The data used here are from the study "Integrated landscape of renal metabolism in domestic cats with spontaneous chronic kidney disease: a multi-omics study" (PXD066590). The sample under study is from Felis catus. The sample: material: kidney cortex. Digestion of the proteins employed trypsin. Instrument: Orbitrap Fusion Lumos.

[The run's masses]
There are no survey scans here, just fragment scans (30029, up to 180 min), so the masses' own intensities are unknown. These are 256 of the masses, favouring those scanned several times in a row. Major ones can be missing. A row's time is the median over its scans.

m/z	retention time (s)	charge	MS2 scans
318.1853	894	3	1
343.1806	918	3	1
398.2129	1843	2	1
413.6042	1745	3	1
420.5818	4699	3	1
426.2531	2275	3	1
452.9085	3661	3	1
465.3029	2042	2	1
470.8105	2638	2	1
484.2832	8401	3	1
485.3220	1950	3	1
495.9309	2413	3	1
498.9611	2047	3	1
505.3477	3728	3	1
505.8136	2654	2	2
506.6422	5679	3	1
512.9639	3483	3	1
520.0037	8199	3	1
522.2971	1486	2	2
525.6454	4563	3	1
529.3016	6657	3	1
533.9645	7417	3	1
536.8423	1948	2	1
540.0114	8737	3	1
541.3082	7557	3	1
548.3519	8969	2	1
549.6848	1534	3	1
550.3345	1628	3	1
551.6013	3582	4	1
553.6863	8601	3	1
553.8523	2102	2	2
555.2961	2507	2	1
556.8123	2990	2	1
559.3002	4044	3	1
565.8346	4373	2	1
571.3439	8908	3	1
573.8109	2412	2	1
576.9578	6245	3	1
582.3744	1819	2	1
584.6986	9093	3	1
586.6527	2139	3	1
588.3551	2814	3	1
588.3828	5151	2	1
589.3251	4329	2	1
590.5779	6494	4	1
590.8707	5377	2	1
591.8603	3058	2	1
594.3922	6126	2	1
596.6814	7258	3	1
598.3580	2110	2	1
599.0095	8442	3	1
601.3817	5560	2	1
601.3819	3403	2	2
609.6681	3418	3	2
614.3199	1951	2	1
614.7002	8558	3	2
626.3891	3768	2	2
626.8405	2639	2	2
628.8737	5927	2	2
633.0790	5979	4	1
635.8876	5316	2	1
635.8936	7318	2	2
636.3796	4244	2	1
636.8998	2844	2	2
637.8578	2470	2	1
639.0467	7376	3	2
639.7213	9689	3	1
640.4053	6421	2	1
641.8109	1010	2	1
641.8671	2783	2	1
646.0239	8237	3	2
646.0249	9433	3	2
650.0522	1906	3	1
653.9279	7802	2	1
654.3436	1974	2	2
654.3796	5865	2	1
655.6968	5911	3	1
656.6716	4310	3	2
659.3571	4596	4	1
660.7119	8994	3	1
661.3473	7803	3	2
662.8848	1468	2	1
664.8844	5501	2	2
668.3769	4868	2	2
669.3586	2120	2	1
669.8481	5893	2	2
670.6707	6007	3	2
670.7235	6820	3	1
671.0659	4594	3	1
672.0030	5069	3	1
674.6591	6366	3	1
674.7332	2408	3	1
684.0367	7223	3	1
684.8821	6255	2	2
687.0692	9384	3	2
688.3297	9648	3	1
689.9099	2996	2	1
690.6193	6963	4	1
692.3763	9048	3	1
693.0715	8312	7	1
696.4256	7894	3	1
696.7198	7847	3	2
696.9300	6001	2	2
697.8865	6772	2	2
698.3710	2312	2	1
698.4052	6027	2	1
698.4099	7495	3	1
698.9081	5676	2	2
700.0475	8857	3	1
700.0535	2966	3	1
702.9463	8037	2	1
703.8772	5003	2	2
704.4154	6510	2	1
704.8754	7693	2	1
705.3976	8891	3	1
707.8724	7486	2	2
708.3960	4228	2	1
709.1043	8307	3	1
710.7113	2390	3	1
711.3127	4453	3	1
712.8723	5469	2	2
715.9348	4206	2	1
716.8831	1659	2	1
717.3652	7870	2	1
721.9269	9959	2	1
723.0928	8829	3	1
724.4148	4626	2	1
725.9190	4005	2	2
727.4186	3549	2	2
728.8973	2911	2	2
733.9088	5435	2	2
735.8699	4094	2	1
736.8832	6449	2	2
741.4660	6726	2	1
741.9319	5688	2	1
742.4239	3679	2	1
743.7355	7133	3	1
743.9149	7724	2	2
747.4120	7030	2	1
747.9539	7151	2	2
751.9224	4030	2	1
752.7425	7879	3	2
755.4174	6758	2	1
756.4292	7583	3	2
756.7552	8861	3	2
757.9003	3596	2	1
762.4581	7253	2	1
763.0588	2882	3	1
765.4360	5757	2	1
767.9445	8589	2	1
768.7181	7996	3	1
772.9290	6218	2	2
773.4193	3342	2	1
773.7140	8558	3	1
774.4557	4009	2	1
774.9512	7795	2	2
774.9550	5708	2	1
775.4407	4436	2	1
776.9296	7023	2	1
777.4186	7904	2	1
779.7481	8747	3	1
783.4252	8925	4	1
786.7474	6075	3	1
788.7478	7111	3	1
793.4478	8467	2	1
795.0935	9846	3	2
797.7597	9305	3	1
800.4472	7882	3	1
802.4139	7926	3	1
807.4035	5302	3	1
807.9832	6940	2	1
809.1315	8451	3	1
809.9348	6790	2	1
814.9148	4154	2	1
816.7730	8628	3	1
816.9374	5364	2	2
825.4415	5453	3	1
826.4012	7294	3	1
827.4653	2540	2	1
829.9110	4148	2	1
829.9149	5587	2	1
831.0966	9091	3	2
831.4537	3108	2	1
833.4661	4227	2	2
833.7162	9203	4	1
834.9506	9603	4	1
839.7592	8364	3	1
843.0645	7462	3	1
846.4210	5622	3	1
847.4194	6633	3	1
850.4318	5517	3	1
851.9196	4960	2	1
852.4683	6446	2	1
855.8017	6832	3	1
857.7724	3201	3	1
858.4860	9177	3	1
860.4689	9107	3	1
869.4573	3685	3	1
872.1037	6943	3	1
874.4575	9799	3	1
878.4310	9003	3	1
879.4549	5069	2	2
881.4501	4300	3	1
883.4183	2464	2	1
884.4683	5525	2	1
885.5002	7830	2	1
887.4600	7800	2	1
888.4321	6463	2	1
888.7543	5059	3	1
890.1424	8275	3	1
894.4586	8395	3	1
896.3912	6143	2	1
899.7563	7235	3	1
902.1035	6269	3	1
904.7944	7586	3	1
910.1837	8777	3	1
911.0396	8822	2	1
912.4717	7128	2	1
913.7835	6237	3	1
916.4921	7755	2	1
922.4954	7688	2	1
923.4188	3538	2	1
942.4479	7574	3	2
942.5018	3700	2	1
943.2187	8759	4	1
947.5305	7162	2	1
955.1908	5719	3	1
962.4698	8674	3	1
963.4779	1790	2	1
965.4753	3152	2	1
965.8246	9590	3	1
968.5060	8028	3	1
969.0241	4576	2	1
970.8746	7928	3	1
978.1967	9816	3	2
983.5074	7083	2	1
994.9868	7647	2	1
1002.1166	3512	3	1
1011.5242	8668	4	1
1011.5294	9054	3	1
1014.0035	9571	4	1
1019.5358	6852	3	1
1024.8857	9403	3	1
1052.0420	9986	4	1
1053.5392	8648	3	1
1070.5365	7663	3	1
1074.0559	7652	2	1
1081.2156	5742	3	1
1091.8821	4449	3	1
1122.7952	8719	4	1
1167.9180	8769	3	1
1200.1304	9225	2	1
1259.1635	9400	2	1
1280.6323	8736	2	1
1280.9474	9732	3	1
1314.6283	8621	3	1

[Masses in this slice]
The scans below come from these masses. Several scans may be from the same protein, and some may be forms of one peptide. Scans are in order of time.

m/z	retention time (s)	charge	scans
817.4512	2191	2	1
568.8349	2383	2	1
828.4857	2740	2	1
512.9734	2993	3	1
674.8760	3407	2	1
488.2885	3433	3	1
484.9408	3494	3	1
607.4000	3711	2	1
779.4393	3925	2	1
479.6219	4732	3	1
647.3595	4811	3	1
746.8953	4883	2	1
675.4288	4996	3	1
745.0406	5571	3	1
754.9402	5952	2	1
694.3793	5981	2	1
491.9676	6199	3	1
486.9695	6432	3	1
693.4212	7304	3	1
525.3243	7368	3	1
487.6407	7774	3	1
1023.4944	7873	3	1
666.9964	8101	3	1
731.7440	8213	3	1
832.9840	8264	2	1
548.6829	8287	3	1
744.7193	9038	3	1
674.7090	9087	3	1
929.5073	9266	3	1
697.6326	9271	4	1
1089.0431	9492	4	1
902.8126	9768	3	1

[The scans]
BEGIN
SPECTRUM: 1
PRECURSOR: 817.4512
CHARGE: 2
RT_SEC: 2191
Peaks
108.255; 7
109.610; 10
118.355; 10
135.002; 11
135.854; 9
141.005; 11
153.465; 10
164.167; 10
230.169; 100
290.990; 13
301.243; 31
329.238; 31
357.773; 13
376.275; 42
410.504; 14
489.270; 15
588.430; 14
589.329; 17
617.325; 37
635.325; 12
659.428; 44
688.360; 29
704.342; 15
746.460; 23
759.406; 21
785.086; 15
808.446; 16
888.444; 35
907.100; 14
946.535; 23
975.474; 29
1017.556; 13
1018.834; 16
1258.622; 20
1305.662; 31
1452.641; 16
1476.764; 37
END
Assigned peaks:
intact tag	230.169
a1+	301.243
b1+	329.238
y1+	376.275
b2+	489.270
a4+	589.329
b4+	617.325
y4+	659.428
b5+	688.360
y5+	746.460
b6+	759.406
p-H2O++	808.446
b7+	888.444
y7+	946.535
b8+	975.474
b11+	1258.622
y11+	1305.662
Possible sequences:
#1 [TMT6plex]-VC[Carbamidomethyl]GAAAESPSVK[TMT6plex] | near certain
Protein: Oxidoreductase NAD-binding domain-containing protein 1 (OXNAD1, A0ABI8A210)

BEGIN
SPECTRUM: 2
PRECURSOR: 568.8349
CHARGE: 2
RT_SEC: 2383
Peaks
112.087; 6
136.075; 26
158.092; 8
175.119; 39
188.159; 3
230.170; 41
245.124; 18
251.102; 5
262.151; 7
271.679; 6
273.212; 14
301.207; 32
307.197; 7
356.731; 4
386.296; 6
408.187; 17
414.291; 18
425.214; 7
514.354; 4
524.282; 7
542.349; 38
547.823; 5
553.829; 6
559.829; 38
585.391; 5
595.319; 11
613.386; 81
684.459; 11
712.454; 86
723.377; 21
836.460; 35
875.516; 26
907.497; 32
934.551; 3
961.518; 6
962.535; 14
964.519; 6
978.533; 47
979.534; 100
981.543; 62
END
Assigned peaks:
immonium R-NH3	112.087
immonium Y	136.075
y1-NH3+	158.092
y1+	175.119
intact tag	230.170
y2-NH3+	245.124
int. YS	251.102
y2+	262.151
a1+	273.212
b1+	301.207
a2+	386.296
y3-NH3+	408.187
b2+	414.291
y3+	425.214
a3+	514.354
y4+	524.282
b3+	542.349
p-H2O++	559.829
a4+	585.391
y5+	595.319
b4+	613.386
a5+	684.459
b5+	712.454
y6+	723.377
y7+	836.460
b6+	875.516
Possible sequences:
#1 [TMT6plex]-ALQAVYSR | near certain
Protein: NADP-dependent oxidoreductase domain-containing protein (A0ABI7ZPU9)

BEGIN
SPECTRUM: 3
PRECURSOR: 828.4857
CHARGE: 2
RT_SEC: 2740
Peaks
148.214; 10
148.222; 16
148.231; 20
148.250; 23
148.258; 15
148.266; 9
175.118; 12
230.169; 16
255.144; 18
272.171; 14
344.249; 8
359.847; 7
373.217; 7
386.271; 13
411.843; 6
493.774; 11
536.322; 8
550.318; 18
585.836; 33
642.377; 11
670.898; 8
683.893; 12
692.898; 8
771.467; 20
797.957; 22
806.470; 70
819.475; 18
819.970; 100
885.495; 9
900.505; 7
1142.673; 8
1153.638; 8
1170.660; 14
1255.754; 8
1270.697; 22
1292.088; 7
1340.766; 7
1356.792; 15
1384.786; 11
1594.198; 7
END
Assigned peaks:
y1+	175.118
intact tag	230.169
y2-NH3+	255.144
y2+	272.171
y3+	373.217
b1+	386.271
b6++	493.774
b7++	550.318
b8++	585.836
b9++	642.377
b10-H2O++	683.893
b10++	692.898
y7+	771.467
p-H2O++	819.475
p-NH3++	819.970
b5+	885.495
y8+	900.505
a8+	1142.673
b8-NH3+	1153.638
b8+	1170.660
y11+	1270.697
a10+	1356.792
b10+	1384.786
Possible sequences:
#1 [TMT6plex]-RLQEETLAITPR | near certain
Protein: Villin-1 (VIL1, A0ABI7YPH3)

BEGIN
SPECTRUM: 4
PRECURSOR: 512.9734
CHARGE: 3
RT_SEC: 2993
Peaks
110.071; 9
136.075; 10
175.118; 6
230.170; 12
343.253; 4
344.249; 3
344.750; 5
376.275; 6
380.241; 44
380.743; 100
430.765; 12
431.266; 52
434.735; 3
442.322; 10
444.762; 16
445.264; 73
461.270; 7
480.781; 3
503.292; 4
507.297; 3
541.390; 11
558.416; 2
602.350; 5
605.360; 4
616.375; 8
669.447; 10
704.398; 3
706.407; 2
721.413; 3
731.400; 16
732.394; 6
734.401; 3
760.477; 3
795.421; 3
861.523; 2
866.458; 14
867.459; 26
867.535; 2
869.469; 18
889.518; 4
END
Assigned peaks:
immonium H	110.071
y1+	175.118
intact tag	230.170
b1+	343.253
y7++	434.735
b2+	442.322
b6++	461.270
y4+	503.292
p-NH3+++	507.297
b3+	541.390
y5+	616.375
b4+	669.447
y6+	731.400
Possible sequences:
#1 [TMT6plex]-LVVQHDINTLR | near certain
Protein: RAN binding protein 2 (RANBP2, A0ABI7W1R7)

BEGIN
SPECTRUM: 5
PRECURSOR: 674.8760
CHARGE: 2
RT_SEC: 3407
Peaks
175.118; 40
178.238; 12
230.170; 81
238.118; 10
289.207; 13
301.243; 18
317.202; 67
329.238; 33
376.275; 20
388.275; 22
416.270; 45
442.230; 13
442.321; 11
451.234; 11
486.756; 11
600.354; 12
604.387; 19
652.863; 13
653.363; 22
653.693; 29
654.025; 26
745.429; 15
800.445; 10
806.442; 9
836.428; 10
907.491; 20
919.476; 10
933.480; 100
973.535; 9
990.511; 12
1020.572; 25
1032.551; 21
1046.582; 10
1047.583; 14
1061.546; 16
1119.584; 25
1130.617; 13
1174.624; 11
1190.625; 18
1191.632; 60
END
Assigned peaks:
y1+	175.118
intact tag	230.170
a1+	289.207
b1+	317.202
a2+	388.275
b2+	416.270
b4+	600.354
y8+	836.428
b7+	919.476
y9+	933.480
b8+	990.511
y10+	1032.551
b9+	1061.546
b10+	1174.624
Possible sequences:
#1 [TMT6plex]-SVPSMTSAALR | near certain
Protein: NADP-dependent oxidoreductase domain-containing protein (A0ABI7ZPU9)
Another precursor seems to contribute: [TMT6plex]-VLTSDVEK[TMT6plex] [z=2] - y1+ 376.275, b2+ 442.321, y3+ 604.387, b5+ 745.429, y5+ 806.442, y6+ 907.491, b7+ 973.535, y7+ 1020.572

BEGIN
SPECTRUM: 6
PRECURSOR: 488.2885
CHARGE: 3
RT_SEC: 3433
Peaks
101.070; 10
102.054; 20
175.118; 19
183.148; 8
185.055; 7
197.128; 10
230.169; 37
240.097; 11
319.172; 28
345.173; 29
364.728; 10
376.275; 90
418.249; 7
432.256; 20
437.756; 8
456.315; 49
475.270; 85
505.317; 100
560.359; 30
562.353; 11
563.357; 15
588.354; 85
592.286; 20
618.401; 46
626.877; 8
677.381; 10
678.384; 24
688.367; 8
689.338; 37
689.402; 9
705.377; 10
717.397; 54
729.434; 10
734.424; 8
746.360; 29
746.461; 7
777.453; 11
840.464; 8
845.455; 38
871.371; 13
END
Assigned peaks:
immonium Q	101.070
immonium E	102.054
intact tag	230.169
y4-H2O++	364.728
y1+	376.275
b2+	418.249
b3+	475.270
y2+	505.317
a4+	560.359
b4+	588.354
y3+	618.401
a5+	689.402
b5+	717.397
y4-NH3+	729.434
y4+	746.461
b6+	845.455
Possible sequences:
#1 [TMT6plex]-TSGIEQLEK[TMT6plex] | near certain
Protein: Sulfotransferase (SULT1B1, M3W895)

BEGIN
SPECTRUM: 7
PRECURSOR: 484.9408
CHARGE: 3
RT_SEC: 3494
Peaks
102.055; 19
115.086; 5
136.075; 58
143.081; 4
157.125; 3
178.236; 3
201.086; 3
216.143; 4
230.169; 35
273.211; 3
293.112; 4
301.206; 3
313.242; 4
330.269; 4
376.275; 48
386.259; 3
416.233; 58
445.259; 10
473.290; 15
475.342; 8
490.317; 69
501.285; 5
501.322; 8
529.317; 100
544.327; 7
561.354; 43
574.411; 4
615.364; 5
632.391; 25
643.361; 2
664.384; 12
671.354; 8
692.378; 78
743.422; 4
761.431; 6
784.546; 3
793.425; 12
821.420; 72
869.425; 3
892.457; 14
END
Assigned peaks:
immonium E	102.055
int. AA-CO	115.086
immonium Y	136.075
int. AA	143.081
int. EA	201.086
intact tag	230.169
a1+	273.211
int. YE	293.112
b1+	301.206
y1+	376.275
b2+	416.233
y2-NH3+	473.290
y2+	490.317
a3+	501.322
b3+	529.317
y3-NH3+	544.327
y3+	561.354
y4-NH3+	615.364
y4+	632.391
a4+	664.384
b4+	692.378
y5-H2O+	743.422
y5+	761.431
a5+	793.425
b5+	821.420
b6+	892.457
Possible sequences:
#1 [TMT6plex]-ADLYEAANK[TMT6plex] | near certain
Protein: Prostaglandin E synthase 2 (PTGES2, A0ABI7YMA4)

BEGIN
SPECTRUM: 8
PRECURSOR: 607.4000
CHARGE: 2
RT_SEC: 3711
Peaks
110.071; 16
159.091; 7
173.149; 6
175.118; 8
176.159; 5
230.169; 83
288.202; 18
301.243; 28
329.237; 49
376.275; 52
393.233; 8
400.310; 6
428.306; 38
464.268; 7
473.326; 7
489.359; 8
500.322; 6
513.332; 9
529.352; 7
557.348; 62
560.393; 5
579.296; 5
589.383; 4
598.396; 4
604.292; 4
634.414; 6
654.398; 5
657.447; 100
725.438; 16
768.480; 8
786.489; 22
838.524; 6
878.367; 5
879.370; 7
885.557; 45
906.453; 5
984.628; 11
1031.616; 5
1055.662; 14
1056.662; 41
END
Assigned peaks:
intact tag	230.169
a1+	301.243
b1+	329.237
y1+	376.275
a2+	400.310
b2+	428.306
y2+	489.359
a3+	529.352
b3+	557.348
y3+	560.393
p-H2O++	598.396
b4+	654.398
y4+	657.447
b5+	725.438
y5-H2O+	768.480
y5+	786.489
b6+	838.524
y6+	885.557
Possible sequences:
#1 [TMT6plex]-VVEPALK[TMT6plex] | near certain
Protein: Villin-1 (VIL1, A0ABI7YPH3)

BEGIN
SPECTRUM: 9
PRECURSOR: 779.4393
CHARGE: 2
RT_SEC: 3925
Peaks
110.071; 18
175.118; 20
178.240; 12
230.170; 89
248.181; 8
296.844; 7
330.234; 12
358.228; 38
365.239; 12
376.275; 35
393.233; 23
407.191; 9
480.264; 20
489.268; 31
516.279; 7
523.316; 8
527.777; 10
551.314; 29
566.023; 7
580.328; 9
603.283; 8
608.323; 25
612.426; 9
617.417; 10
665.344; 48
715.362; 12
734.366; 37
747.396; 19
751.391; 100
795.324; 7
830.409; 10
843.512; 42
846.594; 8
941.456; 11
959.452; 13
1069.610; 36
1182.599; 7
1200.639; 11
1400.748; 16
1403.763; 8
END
Assigned peaks:
intact tag	230.170
a1+	330.234
b1+	358.228
y1+	376.275
b2+	489.268
y3+	617.417
b4+	715.362
y5+	843.512
b6+	941.456
y7+	1069.610
b8+	1182.599
y8+	1200.639
Possible sequences:
#1 [TMT6plex]-QMPEPEQLK[TMT6plex] | near certain
Protein: Diaphanous related formin 1 (DIAPH1, A0ABI8AE15)

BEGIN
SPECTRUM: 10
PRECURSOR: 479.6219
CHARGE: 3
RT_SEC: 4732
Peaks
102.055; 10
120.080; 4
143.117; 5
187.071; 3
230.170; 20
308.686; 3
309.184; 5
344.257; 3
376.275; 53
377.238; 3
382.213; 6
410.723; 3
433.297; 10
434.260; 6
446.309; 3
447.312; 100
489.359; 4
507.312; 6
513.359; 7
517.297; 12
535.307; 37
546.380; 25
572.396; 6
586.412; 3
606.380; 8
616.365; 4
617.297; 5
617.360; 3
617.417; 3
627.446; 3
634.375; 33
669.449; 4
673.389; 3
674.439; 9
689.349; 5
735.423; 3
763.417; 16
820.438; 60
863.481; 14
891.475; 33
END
Assigned peaks:
immonium E	102.055
immonium F	120.080
int. EG	187.071
intact tag	230.170
y1+	376.275
b1+	377.238
b2+	434.260
y2+	447.312
a3+	507.312
b3-H2O+	517.297
b3+	535.307
y3+	546.380
a4+	606.380
b4-H2O+	616.365
y4+	617.417
b4+	634.375
y5+	674.439
a5+	735.423
b5+	763.417
b6+	820.438
a7+	863.481
b7+	891.475
Possible sequences:
#1 [TMT6plex]-FGTVEGAVAK[TMT6plex] | near certain
Protein: Prostaglandin E synthase 2 (PTGES2, A0ABI7YMA4)

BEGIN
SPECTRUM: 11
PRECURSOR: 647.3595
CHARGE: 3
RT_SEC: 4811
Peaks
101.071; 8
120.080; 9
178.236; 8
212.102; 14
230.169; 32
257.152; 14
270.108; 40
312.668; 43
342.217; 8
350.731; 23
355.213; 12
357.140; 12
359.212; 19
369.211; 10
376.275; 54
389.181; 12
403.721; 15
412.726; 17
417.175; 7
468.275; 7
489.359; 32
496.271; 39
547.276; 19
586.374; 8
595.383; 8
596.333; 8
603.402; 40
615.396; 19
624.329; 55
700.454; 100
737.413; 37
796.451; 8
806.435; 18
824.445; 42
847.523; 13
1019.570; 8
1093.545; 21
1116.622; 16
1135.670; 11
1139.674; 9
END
Assigned peaks:
immonium Q	101.071
immonium F	120.080
int. PN	212.102
intact tag	230.169
int. PGD	270.108
b3++	312.668
y4-NH3++	342.217
y4++	350.731
int. SPGD	357.140
b1+	359.212
b4++	369.211
y1+	376.275
b5-H2O++	403.721
b5++	412.726
int. PGDF	417.175
a2+	468.275
y2+	489.359
b2+	496.271
b8++	547.276
y3-NH3+	586.374
a3+	596.333
y3+	603.402
b3+	624.329
y4+	700.454
b4+	737.413
a5+	796.451
b5-H2O+	806.435
b5+	824.445
y5+	847.523
y7+	1019.570
b8+	1093.545
y8+	1116.622
Possible sequences:
#1 [TMT6plex]-EHQISPGDFPNLK[TMT6plex] | near certain
Protein: EH domain containing 3 (EHD3, A0ABI7WSP7)

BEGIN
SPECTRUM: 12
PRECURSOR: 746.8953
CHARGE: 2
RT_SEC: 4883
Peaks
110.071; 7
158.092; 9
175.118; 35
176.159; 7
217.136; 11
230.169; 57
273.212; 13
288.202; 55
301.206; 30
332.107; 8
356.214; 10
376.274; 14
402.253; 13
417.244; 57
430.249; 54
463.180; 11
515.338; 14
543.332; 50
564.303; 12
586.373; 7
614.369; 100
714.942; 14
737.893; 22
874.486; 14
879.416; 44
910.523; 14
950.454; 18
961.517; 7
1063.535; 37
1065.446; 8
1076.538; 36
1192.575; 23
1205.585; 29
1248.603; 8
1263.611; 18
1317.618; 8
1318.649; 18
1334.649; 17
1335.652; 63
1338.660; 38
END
Assigned peaks:
y1-NH3+	158.092
y1+	175.118
intact tag	230.169
a1+	273.212
y2+	288.202
b1+	301.206
int. SDE	332.107
a2+	402.253
y3+	417.244
b2+	430.249
int. PYSD	463.180
a3+	515.338
b3+	543.332
a4+	586.373
b4+	614.369
p-H2O++	737.893
b6+	874.486
y7+	879.416
y8+	950.454
b7+	961.517
y9+	1063.535
b8+	1076.538
y10+	1192.575
b9+	1205.585
Possible sequences:
#1 [TMT6plex]-AQ[Deamidated]LAPYSDELR | near certain
Protein: Apolipoprotein A-I (APOA1, A0ABI7YH13)

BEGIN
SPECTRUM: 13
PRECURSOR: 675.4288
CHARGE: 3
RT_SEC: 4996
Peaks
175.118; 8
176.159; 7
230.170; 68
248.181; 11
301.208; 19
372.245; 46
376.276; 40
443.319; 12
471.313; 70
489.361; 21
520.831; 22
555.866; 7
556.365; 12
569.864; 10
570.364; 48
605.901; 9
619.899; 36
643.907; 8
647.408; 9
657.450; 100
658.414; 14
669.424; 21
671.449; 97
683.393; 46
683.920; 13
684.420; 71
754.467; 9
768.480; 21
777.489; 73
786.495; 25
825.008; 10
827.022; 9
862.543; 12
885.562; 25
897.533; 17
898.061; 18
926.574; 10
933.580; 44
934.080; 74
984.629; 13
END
Relative to scan 8, the neutral mass is about 810.48 Da heavier. The peaks in common include that scan's y1+, y2+, y4+, y5+ and y6+.
Assigned peaks:
intact tag	230.170
b1+	301.208
b2+	372.245
y1+	376.276
a3+	443.319
b3+	471.313
y2+	489.361
b6++	520.831
b7++	570.364
b8++	619.899
y4+	657.450
p-H2O+++	669.424
y8++	671.449
b5+	683.393
b9++	684.420
y5-H2O+	768.480
y10++	777.489
y5+	786.495
b12++	825.008
y11++	827.022
y12++	862.543
y6+	885.562
y7+	984.629
Possible sequences:
#1 [TMT6plex]-AAVPDK[TMT6plex]VVEPALK[TMT6plex] | near certain
Protein: Villin-1 (VIL1, A0ABI7YPH3)

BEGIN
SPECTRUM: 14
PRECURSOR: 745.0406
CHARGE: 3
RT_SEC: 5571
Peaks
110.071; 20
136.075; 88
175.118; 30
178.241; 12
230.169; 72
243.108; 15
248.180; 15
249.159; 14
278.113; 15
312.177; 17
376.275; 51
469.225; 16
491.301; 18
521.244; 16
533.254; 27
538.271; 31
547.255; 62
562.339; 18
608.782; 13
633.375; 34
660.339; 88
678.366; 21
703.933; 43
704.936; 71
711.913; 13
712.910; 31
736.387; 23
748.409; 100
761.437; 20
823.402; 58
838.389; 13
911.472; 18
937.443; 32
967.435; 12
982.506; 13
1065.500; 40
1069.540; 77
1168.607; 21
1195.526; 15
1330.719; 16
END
Assigned peaks:
immonium H	110.071
immonium Y	136.075
y1+	175.118
intact tag	230.169
int. NQ	243.108
int. YN	278.113
y2+	312.177
y4-NH3+	521.244
y4+	538.271
b3+	547.255
b4+	660.339
y6+	748.409
b5+	823.402
y7+	911.472
b6+	937.443
y8+	982.506
b7+	1065.500
y9+	1069.540
y10+	1168.607
Possible sequences:
#1 [TMT6plex]-SDDIYNQVSAYPLPEHR | near certain
Protein: WASH complex subunit 5 (WASHC5, A0ABI7YX44)

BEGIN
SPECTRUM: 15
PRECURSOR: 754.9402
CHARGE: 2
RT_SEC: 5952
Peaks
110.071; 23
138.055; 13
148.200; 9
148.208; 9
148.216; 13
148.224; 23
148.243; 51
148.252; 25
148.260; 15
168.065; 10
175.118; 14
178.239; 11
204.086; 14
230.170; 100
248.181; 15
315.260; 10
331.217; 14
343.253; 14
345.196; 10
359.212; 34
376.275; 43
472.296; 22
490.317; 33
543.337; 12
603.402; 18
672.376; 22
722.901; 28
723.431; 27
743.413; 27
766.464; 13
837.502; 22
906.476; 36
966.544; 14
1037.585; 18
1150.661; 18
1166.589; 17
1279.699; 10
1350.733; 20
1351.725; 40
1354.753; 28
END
Assigned peaks:
intact tag	230.170
a1+	331.217
b1+	359.212
y1+	376.275
b2+	472.296
y3+	490.317
b3+	543.337
y4+	603.402
b4+	672.376
b5+	743.413
y5+	766.464
y6+	837.502
b6+	906.476
y7+	966.544
y8+	1037.585
y9+	1150.661
Possible sequences:
#1 [TMT6plex]-EIAEAYLGGK[TMT6plex] | near certain
Protein: Heat shock protein family A (Hsp70) member 2 (HSPA2, A0ABI8A679)

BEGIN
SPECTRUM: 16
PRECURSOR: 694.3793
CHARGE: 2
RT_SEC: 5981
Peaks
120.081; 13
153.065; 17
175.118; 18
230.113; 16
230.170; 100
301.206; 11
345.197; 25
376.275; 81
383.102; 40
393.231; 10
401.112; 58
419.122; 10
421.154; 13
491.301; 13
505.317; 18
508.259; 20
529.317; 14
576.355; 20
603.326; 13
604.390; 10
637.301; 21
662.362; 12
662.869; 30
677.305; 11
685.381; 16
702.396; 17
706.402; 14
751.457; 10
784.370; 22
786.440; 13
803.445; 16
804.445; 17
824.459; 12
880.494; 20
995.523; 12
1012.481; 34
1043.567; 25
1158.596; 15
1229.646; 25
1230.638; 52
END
Assigned peaks:
immonium F	120.081
intact tag	230.170
y1+	376.275
b1+	393.231
y2+	491.301
b2+	508.259
y3+	604.390
b3+	637.301
y4+	751.457
b4+	784.370
y5+	880.494
y6+	995.523
b6+	1012.481
Possible sequences:
#1 [TMT6plex]-YDEFIDK[TMT6plex] | near certain
Protein: Calmodulin like 4 (CALML4, A0ABI8AD92)

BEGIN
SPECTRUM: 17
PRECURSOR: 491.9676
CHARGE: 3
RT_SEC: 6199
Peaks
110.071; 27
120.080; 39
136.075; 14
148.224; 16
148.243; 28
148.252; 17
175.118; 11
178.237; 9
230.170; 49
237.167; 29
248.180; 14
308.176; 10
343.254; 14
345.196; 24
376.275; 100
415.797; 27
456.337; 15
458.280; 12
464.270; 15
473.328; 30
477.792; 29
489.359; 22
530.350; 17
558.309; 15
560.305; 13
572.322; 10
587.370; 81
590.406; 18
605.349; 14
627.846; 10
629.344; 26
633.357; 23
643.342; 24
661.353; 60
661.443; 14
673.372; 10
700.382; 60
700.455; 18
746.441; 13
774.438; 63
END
Assigned peaks:
intact tag	230.170
y2++	237.167
b1+	343.254
y1+	376.275
y2+	473.328
y8-NH3++	477.792
y3+	530.350
b3+	560.305
y4+	587.370
a4+	633.357
b4-H2O+	643.342
b4+	661.353
y5+	700.455
a5+	746.441
b5+	774.438
Possible sequences:
#1 [TMT6plex]-LC[Carbamidomethyl]GTILGGPK[TMT6plex] | near certain
Protein: Cathepsin B (CTSB, A0ABI7WT34)

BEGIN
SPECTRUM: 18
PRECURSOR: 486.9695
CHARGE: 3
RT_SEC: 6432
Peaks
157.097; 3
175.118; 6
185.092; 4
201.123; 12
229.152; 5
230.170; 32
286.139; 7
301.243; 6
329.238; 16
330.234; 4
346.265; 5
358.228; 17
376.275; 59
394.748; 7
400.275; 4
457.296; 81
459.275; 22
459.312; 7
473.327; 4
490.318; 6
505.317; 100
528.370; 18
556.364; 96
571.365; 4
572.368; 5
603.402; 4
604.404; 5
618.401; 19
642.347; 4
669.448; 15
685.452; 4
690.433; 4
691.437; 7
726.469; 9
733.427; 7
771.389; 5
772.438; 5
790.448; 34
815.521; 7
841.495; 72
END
Assigned peaks:
intact tag	230.170
int. LGD	286.139
a1+	301.243
b1+	329.238
y1+	376.275
b2+	457.296
y2+	505.317
a3+	528.370
b3+	556.364
y3+	618.401
b4+	669.448
b5+	726.469
y4+	733.427
y5-H2O+	772.438
y5+	790.448
b6+	841.495
Possible sequences:
#1 [TMT6plex]-VQVLGDIEK[TMT6plex] | near certain
Protein: Methylmalonyl-CoA mutase, mitochondrial (MMUT, A0ABI7YG47)

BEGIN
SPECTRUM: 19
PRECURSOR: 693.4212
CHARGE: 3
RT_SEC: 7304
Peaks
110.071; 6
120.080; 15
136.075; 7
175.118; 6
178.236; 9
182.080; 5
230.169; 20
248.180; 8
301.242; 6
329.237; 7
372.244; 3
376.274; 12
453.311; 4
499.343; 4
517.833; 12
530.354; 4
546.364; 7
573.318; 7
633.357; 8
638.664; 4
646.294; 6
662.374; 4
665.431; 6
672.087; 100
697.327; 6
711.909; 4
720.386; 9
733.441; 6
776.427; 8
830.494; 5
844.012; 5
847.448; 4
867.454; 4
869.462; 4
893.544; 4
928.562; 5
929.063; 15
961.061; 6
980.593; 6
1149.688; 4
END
Assigned peaks:
intact tag	230.169
a1+	301.242
b1+	329.237
y1+	376.274
y4++	453.311
b3+	499.343
y5++	517.833
p-CH4SO+++	672.087
b6+	830.494
b8-CH4SO+	980.593
y6+	1149.688
Possible sequences:
#1 [TMT6plex]-VGLM[Oxidation]AIVDEATK[TMT6plex]K[TMT6plex] | very likely
Protein: Apolipoprotein A-I (APOA1, A0ABI7YH13)

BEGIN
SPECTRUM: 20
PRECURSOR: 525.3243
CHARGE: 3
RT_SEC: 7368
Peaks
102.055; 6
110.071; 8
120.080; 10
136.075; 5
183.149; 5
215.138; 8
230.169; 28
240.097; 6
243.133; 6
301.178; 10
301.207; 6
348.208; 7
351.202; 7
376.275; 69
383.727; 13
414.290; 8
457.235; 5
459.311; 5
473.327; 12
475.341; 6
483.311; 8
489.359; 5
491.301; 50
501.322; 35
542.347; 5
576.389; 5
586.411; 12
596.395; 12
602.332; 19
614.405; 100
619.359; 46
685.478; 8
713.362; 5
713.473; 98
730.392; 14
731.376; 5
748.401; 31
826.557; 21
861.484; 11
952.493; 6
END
Assigned peaks:
immonium E	102.055
int. LE-CO	215.138
intact tag	230.169
int. LE	243.133
y3-H2O++	301.178
b1+	301.207
y1+	376.275
b2+	414.290
a3+	473.327
b3-H2O+	483.311
y2+	491.301
b3+	501.322
a4+	586.411
b4-H2O+	596.395
y3-NH3+	602.332
b4+	614.405
y3+	619.359
a5+	685.478
b5+	713.473
y4-H2O+	730.392
y4-NH3+	731.376
y4+	748.401
b6+	826.557
y5+	861.484
Possible sequences:
#1 [TMT6plex]-ALSLVLEQDK[TMT6plex] | near certain
Protein: HBS1-like protein (HBS1L, A0ABI7X7N3)

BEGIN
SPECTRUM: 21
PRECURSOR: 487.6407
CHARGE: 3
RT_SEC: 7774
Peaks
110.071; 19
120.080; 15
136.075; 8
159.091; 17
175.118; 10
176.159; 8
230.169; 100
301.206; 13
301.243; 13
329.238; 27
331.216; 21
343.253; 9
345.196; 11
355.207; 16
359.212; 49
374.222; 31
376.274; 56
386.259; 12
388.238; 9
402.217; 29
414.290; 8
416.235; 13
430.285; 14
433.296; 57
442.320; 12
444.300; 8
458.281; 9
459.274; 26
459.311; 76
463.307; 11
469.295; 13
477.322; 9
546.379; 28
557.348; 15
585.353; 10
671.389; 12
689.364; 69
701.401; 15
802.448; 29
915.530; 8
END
Assigned peaks:
intact tag	230.169
b2+	374.222
y1+	376.274
y2+	433.296
a3+	459.311
b3-H2O+	469.295
y3+	546.379
b5+	689.364
b6+	802.448
b7+	915.530
Possible sequences:
#1 [TMT6plex]-SGLSDIILGK[TMT6plex] | near certain
Protein: Epidermal growth factor receptor pathway substrate 15 like 1 (EPS15L1, A0ABI8AP85)

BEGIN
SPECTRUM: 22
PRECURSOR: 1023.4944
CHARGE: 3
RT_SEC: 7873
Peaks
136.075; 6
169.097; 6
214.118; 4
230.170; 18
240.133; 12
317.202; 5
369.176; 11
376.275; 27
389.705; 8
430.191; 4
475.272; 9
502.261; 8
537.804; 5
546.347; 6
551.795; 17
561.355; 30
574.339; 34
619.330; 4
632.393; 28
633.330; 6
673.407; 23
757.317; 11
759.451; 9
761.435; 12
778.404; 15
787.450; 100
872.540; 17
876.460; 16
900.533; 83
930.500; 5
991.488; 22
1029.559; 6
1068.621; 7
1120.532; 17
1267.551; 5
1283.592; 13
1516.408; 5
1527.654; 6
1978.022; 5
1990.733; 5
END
Assigned peaks:
immonium Y	136.075
int. PA	169.097
int. VN	214.118
intact tag	230.170
int. PAA	240.133
b1+	317.202
int. PAAE	369.176
y1+	376.275
b3+	475.272
a4+	546.347
y3+	561.355
b4+	574.339
y4+	632.393
b5+	673.407
a6+	759.451
y5+	761.435
b6+	787.450
a7+	872.540
y6+	876.460
b7+	900.533
y7+	991.488
b9+	1068.621
y8+	1120.532
y9+	1283.592
y11+	1527.654
Possible sequences:
#1 [TMT6plex]-STGVVNIPAAEC[Carbamidomethyl]LDEYEDDEAGQK[TMT6plex] | near certain
Protein: Pro-apoptotic WT1 regulator (PAWR, A0ABI7X3Y7)

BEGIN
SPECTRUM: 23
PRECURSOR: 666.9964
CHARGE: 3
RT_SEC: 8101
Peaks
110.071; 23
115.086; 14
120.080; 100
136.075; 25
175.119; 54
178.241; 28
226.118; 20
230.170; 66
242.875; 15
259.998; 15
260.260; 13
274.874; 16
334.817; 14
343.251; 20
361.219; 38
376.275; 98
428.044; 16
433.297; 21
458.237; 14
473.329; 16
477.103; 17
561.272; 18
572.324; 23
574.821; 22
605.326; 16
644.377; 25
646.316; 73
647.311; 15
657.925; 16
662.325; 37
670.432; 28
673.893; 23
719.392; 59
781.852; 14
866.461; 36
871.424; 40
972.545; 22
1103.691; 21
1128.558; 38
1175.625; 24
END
Assigned peaks:
immonium F	120.080
y1+	175.119
intact tag	230.170
b4+	572.324
y6+	646.316
b5+	719.392
b6+	866.461
y8+	871.424
b8+	1128.558
Possible sequences:
#1 [TMT6plex]-VGGEFFFDPQPTDASR | very likely
Protein: Oxidoreductase NAD-binding domain-containing protein 1 (OXNAD1, A0ABI8A210)

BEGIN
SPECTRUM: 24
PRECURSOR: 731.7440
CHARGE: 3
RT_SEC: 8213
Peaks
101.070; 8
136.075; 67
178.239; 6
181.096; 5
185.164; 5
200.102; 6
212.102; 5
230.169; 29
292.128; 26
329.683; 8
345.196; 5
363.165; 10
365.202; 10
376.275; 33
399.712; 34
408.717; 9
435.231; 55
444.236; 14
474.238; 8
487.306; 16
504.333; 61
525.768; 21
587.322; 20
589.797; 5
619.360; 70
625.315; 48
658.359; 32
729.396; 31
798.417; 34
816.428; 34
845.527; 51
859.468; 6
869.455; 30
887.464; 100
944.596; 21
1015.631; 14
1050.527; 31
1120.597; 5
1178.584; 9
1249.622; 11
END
Assigned peaks:
immonium Q	101.070
immonium Y	136.075
int. QA	200.102
intact tag	230.169
int. YQ	292.128
b1+	345.196
int. AYQ	363.165
y1+	376.275
b2+	474.238
y2-NH3+	487.306
y2+	504.333
b3+	587.322
y3+	619.360
b4+	658.359
b5+	729.396
b6-H2O+	798.417
b6+	816.428
y5+	845.527
a7+	859.468
b7-H2O+	869.455
b7+	887.464
y6+	944.596
y7+	1015.631
b8+	1050.527
b9+	1178.584
b10+	1249.622
Possible sequences:
#1 [TMT6plex]-DEIAASAYQAVILDQK[TMT6plex] | near certain
Protein: Villin-1 (VIL1, A0ABI7YPH3)

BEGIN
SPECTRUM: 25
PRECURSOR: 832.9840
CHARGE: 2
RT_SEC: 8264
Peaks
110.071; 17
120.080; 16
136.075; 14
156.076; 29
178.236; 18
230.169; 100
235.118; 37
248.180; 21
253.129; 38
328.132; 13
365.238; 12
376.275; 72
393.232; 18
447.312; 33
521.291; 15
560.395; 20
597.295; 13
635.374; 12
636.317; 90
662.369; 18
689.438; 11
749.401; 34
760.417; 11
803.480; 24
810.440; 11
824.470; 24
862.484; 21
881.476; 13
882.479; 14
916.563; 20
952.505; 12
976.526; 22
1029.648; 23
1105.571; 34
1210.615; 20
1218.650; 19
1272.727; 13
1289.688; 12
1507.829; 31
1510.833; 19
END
Assigned peaks:
immonium Y	136.075
intact tag	230.169
a1+	365.238
y1+	376.275
b1+	393.232
y2+	447.312
b2+	521.291
y3+	560.395
b3+	636.317
y4+	689.438
b4+	749.401
y5+	803.480
p-NH3++	824.470
b5+	862.484
y6+	916.563
b6+	976.526
y7+	1029.648
b7+	1105.571
b8+	1218.650
y9+	1272.727
b9+	1289.688
Possible sequences:
#1 [TMT6plex]-YQDILNEIAK[TMT6plex] | near certain
Protein: IQ motif containing GTPase activating protein 2 (IQGAP2, A0ABI7Z515)

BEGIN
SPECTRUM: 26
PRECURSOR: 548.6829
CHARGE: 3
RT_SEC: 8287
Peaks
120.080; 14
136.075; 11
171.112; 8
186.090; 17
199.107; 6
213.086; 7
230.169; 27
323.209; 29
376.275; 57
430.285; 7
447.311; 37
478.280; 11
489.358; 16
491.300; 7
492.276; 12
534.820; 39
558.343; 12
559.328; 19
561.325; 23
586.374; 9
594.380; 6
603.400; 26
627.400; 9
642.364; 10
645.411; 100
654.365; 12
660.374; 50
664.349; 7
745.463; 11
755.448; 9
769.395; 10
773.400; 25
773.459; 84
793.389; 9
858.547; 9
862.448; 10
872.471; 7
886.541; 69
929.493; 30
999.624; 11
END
Assigned peaks:
int. PT-CO	171.112
int. PT	199.107
intact tag	230.169
y4++	323.209
y1+	376.275
y2-NH3+	430.285
y2+	447.311
b3+	559.328
y4-H2O+	627.400
b4-H2O+	642.364
y4+	645.411
b4+	660.374
a5+	745.463
b5-H2O+	755.448
b5+	773.459
a6+	858.547
b6+	886.541
b7+	999.624
Possible sequences:
#1 [TMT6plex]-TLDTLLLPTAK[TMT6plex] | near certain
Protein: IQ motif containing GTPase activating protein 2 (IQGAP2, A0ABI7Z515)

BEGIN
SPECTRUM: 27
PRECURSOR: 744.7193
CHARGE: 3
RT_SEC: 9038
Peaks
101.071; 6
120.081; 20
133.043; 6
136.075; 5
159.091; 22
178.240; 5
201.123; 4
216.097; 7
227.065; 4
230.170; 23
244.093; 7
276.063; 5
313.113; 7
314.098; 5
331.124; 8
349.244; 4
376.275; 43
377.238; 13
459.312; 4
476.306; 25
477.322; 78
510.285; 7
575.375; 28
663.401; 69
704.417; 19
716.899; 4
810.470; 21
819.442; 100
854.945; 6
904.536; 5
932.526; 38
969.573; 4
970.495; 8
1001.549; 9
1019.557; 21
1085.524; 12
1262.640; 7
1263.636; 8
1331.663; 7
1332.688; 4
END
Assigned peaks:
immonium Q	101.071
immonium F	120.081
immonium C(cam)	133.043
immonium W	159.091
int. LS	201.123
int. SQ	216.097
intact tag	230.170
int. QD	244.093
int. DC[Carbamidomethyl]	276.063
int. SQD-H2O	313.113
int. SQD	331.124
a1+	349.244
y1+	376.275
b1+	377.238
y2-H2O+	459.312
b2+	476.306
y2+	477.322
b3+	575.375
y3+	663.401
b4+	704.417
y4+	810.470
b5+	819.442
a6+	904.536
b6+	932.526
y5+	970.495
b7-H2O+	1001.549
b7+	1019.557
y6+	1085.524
b9+	1262.640
b9+ 13C	1263.636
Possible sequences:
#1 [TMT6plex]-FVVEDLSQDC[Carbamidomethyl]FWTK[TMT6plex] | near certain
Protein: Diaphanous related formin 1 (DIAPH1, A0ABI8AE15)

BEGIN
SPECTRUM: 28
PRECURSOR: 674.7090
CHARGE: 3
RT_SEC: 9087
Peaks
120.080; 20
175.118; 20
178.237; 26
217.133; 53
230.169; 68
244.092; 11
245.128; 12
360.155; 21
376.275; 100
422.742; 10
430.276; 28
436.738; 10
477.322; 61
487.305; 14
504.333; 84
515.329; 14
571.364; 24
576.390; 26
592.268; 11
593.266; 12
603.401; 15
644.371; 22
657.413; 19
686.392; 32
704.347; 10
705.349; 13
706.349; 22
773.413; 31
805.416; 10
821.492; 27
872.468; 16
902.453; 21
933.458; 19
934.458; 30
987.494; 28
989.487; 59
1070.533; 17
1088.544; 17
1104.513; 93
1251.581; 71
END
Assigned peaks:
intact tag	230.169
y1+	376.275
y2+	477.322
b3+	571.364
y3+	576.390
b4+	686.392
y6+	821.492
b5+	872.468
b6+	987.494
b7-H2O+	1070.533
b7+	1088.544
Possible sequences:
#1 [TMT6plex]-LLDN[Deamidated]WDTLGSTVTK[TMT6plex] | near certain
Protein: Apolipoprotein A-I (APOA1, A0ABI7YH13)

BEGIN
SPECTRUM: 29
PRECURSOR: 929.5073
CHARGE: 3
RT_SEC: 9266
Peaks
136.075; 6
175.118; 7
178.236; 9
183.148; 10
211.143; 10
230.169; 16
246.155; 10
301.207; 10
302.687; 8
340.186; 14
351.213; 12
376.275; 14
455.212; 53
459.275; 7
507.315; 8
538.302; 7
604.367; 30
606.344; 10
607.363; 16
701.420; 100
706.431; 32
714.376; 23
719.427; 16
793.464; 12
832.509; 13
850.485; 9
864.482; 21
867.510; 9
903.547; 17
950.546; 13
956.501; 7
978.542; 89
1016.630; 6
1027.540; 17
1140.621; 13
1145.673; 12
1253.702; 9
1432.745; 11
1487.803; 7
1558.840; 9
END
Assigned peaks:
immonium Y	136.075
int. PL-CO	183.148
int. PL	211.143
intact tag	230.169
y3++	302.687
int. PLE	340.186
y4++	351.213
y1+	376.275
int. PLED	455.212
y2+	507.315
y3+	604.367
b3+	607.363
y4+	701.420
b4+	706.431
b5+	793.464
b6+	850.485
y5+	864.482
a7+	950.546
b7+	978.542
y6+	1027.540
b11+	1432.745
Possible sequences:
#1 [TMT6plex]-TYLVSGQPLEDIITYYPPMK[TMT6plex] | near certain
Protein: Prostaglandin E synthase 2 (PTGES2, A0ABI7YMA4)

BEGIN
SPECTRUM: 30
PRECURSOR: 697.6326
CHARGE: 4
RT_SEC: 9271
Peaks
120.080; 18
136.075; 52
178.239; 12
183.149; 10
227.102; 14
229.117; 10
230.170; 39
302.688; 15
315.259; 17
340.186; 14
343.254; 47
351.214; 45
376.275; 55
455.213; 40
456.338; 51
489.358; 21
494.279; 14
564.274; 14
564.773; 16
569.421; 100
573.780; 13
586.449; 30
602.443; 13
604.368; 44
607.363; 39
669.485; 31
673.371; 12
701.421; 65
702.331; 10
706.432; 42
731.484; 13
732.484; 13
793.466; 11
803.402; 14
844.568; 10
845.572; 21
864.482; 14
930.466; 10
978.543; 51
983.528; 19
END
Assigned peaks:
immonium Y	136.075
int. DI	229.117
intact tag	230.170
y3++	302.688
int. PLE	340.186
y4++	351.214
y1+	376.275
int. PLED	455.213
b2+	494.279
y3+	604.368
b3+	607.363
y4+	701.421
b4+	706.432
b5+	793.466
y5+	864.482
b7+	978.543
Possible sequences:
#1 [TMT6plex]-TYLVSGQPLEDIITYYPPMK[TMT6plex] at M+1 | very likely
Protein: Prostaglandin E synthase 2 (PTGES2, A0ABI7YMA4)

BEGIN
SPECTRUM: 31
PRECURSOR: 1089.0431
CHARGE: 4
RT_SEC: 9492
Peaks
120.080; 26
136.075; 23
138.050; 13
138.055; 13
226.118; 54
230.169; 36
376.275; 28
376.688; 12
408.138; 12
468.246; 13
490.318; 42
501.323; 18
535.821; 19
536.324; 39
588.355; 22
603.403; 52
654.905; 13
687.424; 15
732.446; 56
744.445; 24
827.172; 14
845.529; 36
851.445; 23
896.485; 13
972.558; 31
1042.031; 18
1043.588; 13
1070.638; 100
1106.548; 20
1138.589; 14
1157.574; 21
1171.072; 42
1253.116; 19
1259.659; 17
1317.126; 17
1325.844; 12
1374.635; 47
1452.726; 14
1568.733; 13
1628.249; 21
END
Assigned peaks:
immonium F	120.080
immonium Y	136.075
int. PQ	226.118
intact tag	230.169
y1+	376.275
int. YED	408.138
int. PQIE	468.246
y2+	490.318
b3+	501.323
y7++	535.821
y7++ 13C	536.324
b4+	588.355
y3+	603.403
b5+	687.424
y4+	732.446
b6+	744.445
y5+	845.529
y14-H2O++	851.445
b8+	972.558
b17++	1042.031
b9+	1043.588
y7+	1070.638
b18++	1106.548
b19++	1171.072
b11+	1259.659
b21++	1317.126
b22++	1374.635
Possible sequences:
#1 [TMT6plex]-GTISVGIDATDLFDRYEEEYEDVSGSGFPQIEINK[TMT6plex] at M+1 | near certain
Protein: J domain-containing protein (DNAJC11, A0ABI8A345)

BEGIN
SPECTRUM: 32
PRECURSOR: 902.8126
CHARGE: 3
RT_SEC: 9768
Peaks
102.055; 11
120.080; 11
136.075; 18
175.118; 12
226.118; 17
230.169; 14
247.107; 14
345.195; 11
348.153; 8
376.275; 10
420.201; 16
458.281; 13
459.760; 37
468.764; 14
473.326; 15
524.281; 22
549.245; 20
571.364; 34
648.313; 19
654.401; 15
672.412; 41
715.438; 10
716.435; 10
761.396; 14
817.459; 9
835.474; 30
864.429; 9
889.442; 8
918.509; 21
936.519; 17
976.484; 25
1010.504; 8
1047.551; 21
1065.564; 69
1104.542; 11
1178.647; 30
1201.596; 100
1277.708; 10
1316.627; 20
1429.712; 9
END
Assigned peaks:
immonium E	102.055
immonium Y	136.075
y1+	175.118
int. PQ	226.118
intact tag	230.169
b1+	345.195
y3+	420.201
b2+	458.281
y4+	549.245
b3+	571.364
y5+	648.313
b4-H2O+	654.401
b4+	672.412
y6+	761.396
b5-H2O+	817.459
b5+	835.474
b6-H2O+	918.509
b6+	936.519
y8+	976.484
b7-H2O+	1047.551
b7+	1065.564
y9+	1104.542
b8+	1178.647
y10+	1201.596
b9+	1277.708
y11+	1316.627
y12+	1429.712
Possible sequences:
#1 [TMT6plex]-DILTYTELVLDPQSQLVEMNR | near certain
Protein: acetyl-CoA carboxylase (ACACB, A0ABI8AE72)

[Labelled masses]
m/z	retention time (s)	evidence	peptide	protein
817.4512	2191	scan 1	[TMT6plex]-VC[Carbamidomethyl]GAAAESPSVK[TMT6plex]	OXNAD1
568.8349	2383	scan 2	[TMT6plex]-ALQAVYSR	NADP-dependent oxidoreductase domain-containing protein (A0ABI7ZPU9)
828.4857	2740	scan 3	[TMT6plex]-RLQEETLAITPR	VIL1
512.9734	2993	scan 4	[TMT6plex]-LVVQHDINTLR	RANBP2
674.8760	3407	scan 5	[TMT6plex]-SVPSMTSAALR	NADP-dependent oxidoreductase domain-containing protein (A0ABI7ZPU9)
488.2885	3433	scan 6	[TMT6plex]-TSGIEQLEK[TMT6plex]	SULT1B1
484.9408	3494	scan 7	[TMT6plex]-ADLYEAANK[TMT6plex]	PTGES2
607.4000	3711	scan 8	[TMT6plex]-VVEPALK[TMT6plex]	VIL1
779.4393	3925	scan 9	[TMT6plex]-QMPEPEQLK[TMT6plex]	DIAPH1
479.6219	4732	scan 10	[TMT6plex]-FGTVEGAVAK[TMT6plex]	PTGES2
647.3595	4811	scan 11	[TMT6plex]-EHQISPGDFPNLK[TMT6plex]	EHD3
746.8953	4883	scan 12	[TMT6plex]-AQ[Deamidated]LAPYSDELR	APOA1
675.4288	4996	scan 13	[TMT6plex]-AAVPDK[TMT6plex]VVEPALK[TMT6plex]	VIL1
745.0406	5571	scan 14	[TMT6plex]-SDDIYNQVSAYPLPEHR	WASHC5
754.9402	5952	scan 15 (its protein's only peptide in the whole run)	[TMT6plex]-EIAEAYLGGK[TMT6plex]	HSPA2 (rests on one peptide)
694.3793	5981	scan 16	[TMT6plex]-YDEFIDK[TMT6plex]	CALML4
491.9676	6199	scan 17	[TMT6plex]-LC[Carbamidomethyl]GTILGGPK[TMT6plex]	CTSB
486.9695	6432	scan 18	[TMT6plex]-VQVLGDIEK[TMT6plex]	MMUT
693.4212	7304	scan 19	[TMT6plex]-VGLM[Oxidation]AIVDEATK[TMT6plex]K[TMT6plex]	APOA1
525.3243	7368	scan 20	[TMT6plex]-ALSLVLEQDK[TMT6plex]	HBS1L
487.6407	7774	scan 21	[TMT6plex]-SGLSDIILGK[TMT6plex]	EPS15L1
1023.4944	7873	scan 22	[TMT6plex]-STGVVNIPAAEC[Carbamidomethyl]LDEYEDDEAGQK[TMT6plex]	PAWR
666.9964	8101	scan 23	[TMT6plex]-VGGEFFFDPQPTDASR	OXNAD1
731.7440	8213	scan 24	[TMT6plex]-DEIAASAYQAVILDQK[TMT6plex]	VIL1
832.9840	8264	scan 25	[TMT6plex]-YQDILNEIAK[TMT6plex]	IQGAP2
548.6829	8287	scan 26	[TMT6plex]-TLDTLLLPTAK[TMT6plex]	IQGAP2
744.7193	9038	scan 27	[TMT6plex]-FVVEDLSQDC[Carbamidomethyl]FWTK[TMT6plex]	DIAPH1
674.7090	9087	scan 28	[TMT6plex]-LLDN[Deamidated]WDTLGSTVTK[TMT6plex]	APOA1
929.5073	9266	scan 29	[TMT6plex]-TYLVSGQPLEDIITYYPPMK[TMT6plex]	PTGES2
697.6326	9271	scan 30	[TMT6plex]-TYLVSGQPLEDIITYYPPMK[TMT6plex] at M+1	PTGES2
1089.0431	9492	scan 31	[TMT6plex]-GTISVGIDATDLFDRYEEEYEDVSGSGFPQIEINK[TMT6plex] at M+1	DNAJC11
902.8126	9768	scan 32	[TMT6plex]-DILTYTELVLDPQSQLVEMNR	ACACB

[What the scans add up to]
- Scans 1 and 23: 2 peptides of Oxidoreductase NAD-binding domain-containing protein 1 (OXNAD1, A0ABI8A210). These scans cover residues 102-113 and 189-204 of its 346 residues.
- Scans 2 and 5: 2 peptides of NADP-dependent oxidoreductase domain-containing protein (A0ABI7ZPU9). These scans cover residues 253-271 of its 333 residues.
- Scans 3, 8, 13 and 24: 4 peptides of Villin-1 (VIL1, A0ABI7YPH3). These scans cover residues 238-250, 454-469 and 609-620 of its 827 residues.
- Scans 7, 10, 29 and 30: 3 peptides of Prostaglandin E synthase 2 (PTGES2, A0ABI7YMA4). These scans cover residues 171-190, 267-276 and 302-310 of its 372 residues.
- Scans 9 and 27: 2 peptides of Diaphanous related formin 1 (DIAPH1, A0ABI8AE15). These scans cover residues 808-821 and 915-923 of its 1290 residues.
- Scans 12, 19 and 28: 3 peptides of Apolipoprotein A-I (APOA1, A0ABI7YH13). These scans cover residues 119-132, 234-244 and 300-312 of its 316 residues.
- Scans 25 and 26: 2 peptides of IQ motif containing GTPase activating protein 2 (IQGAP2, A0ABI7Z515). These scans cover residues 520-530 and 1441-1450 of its 1623 residues.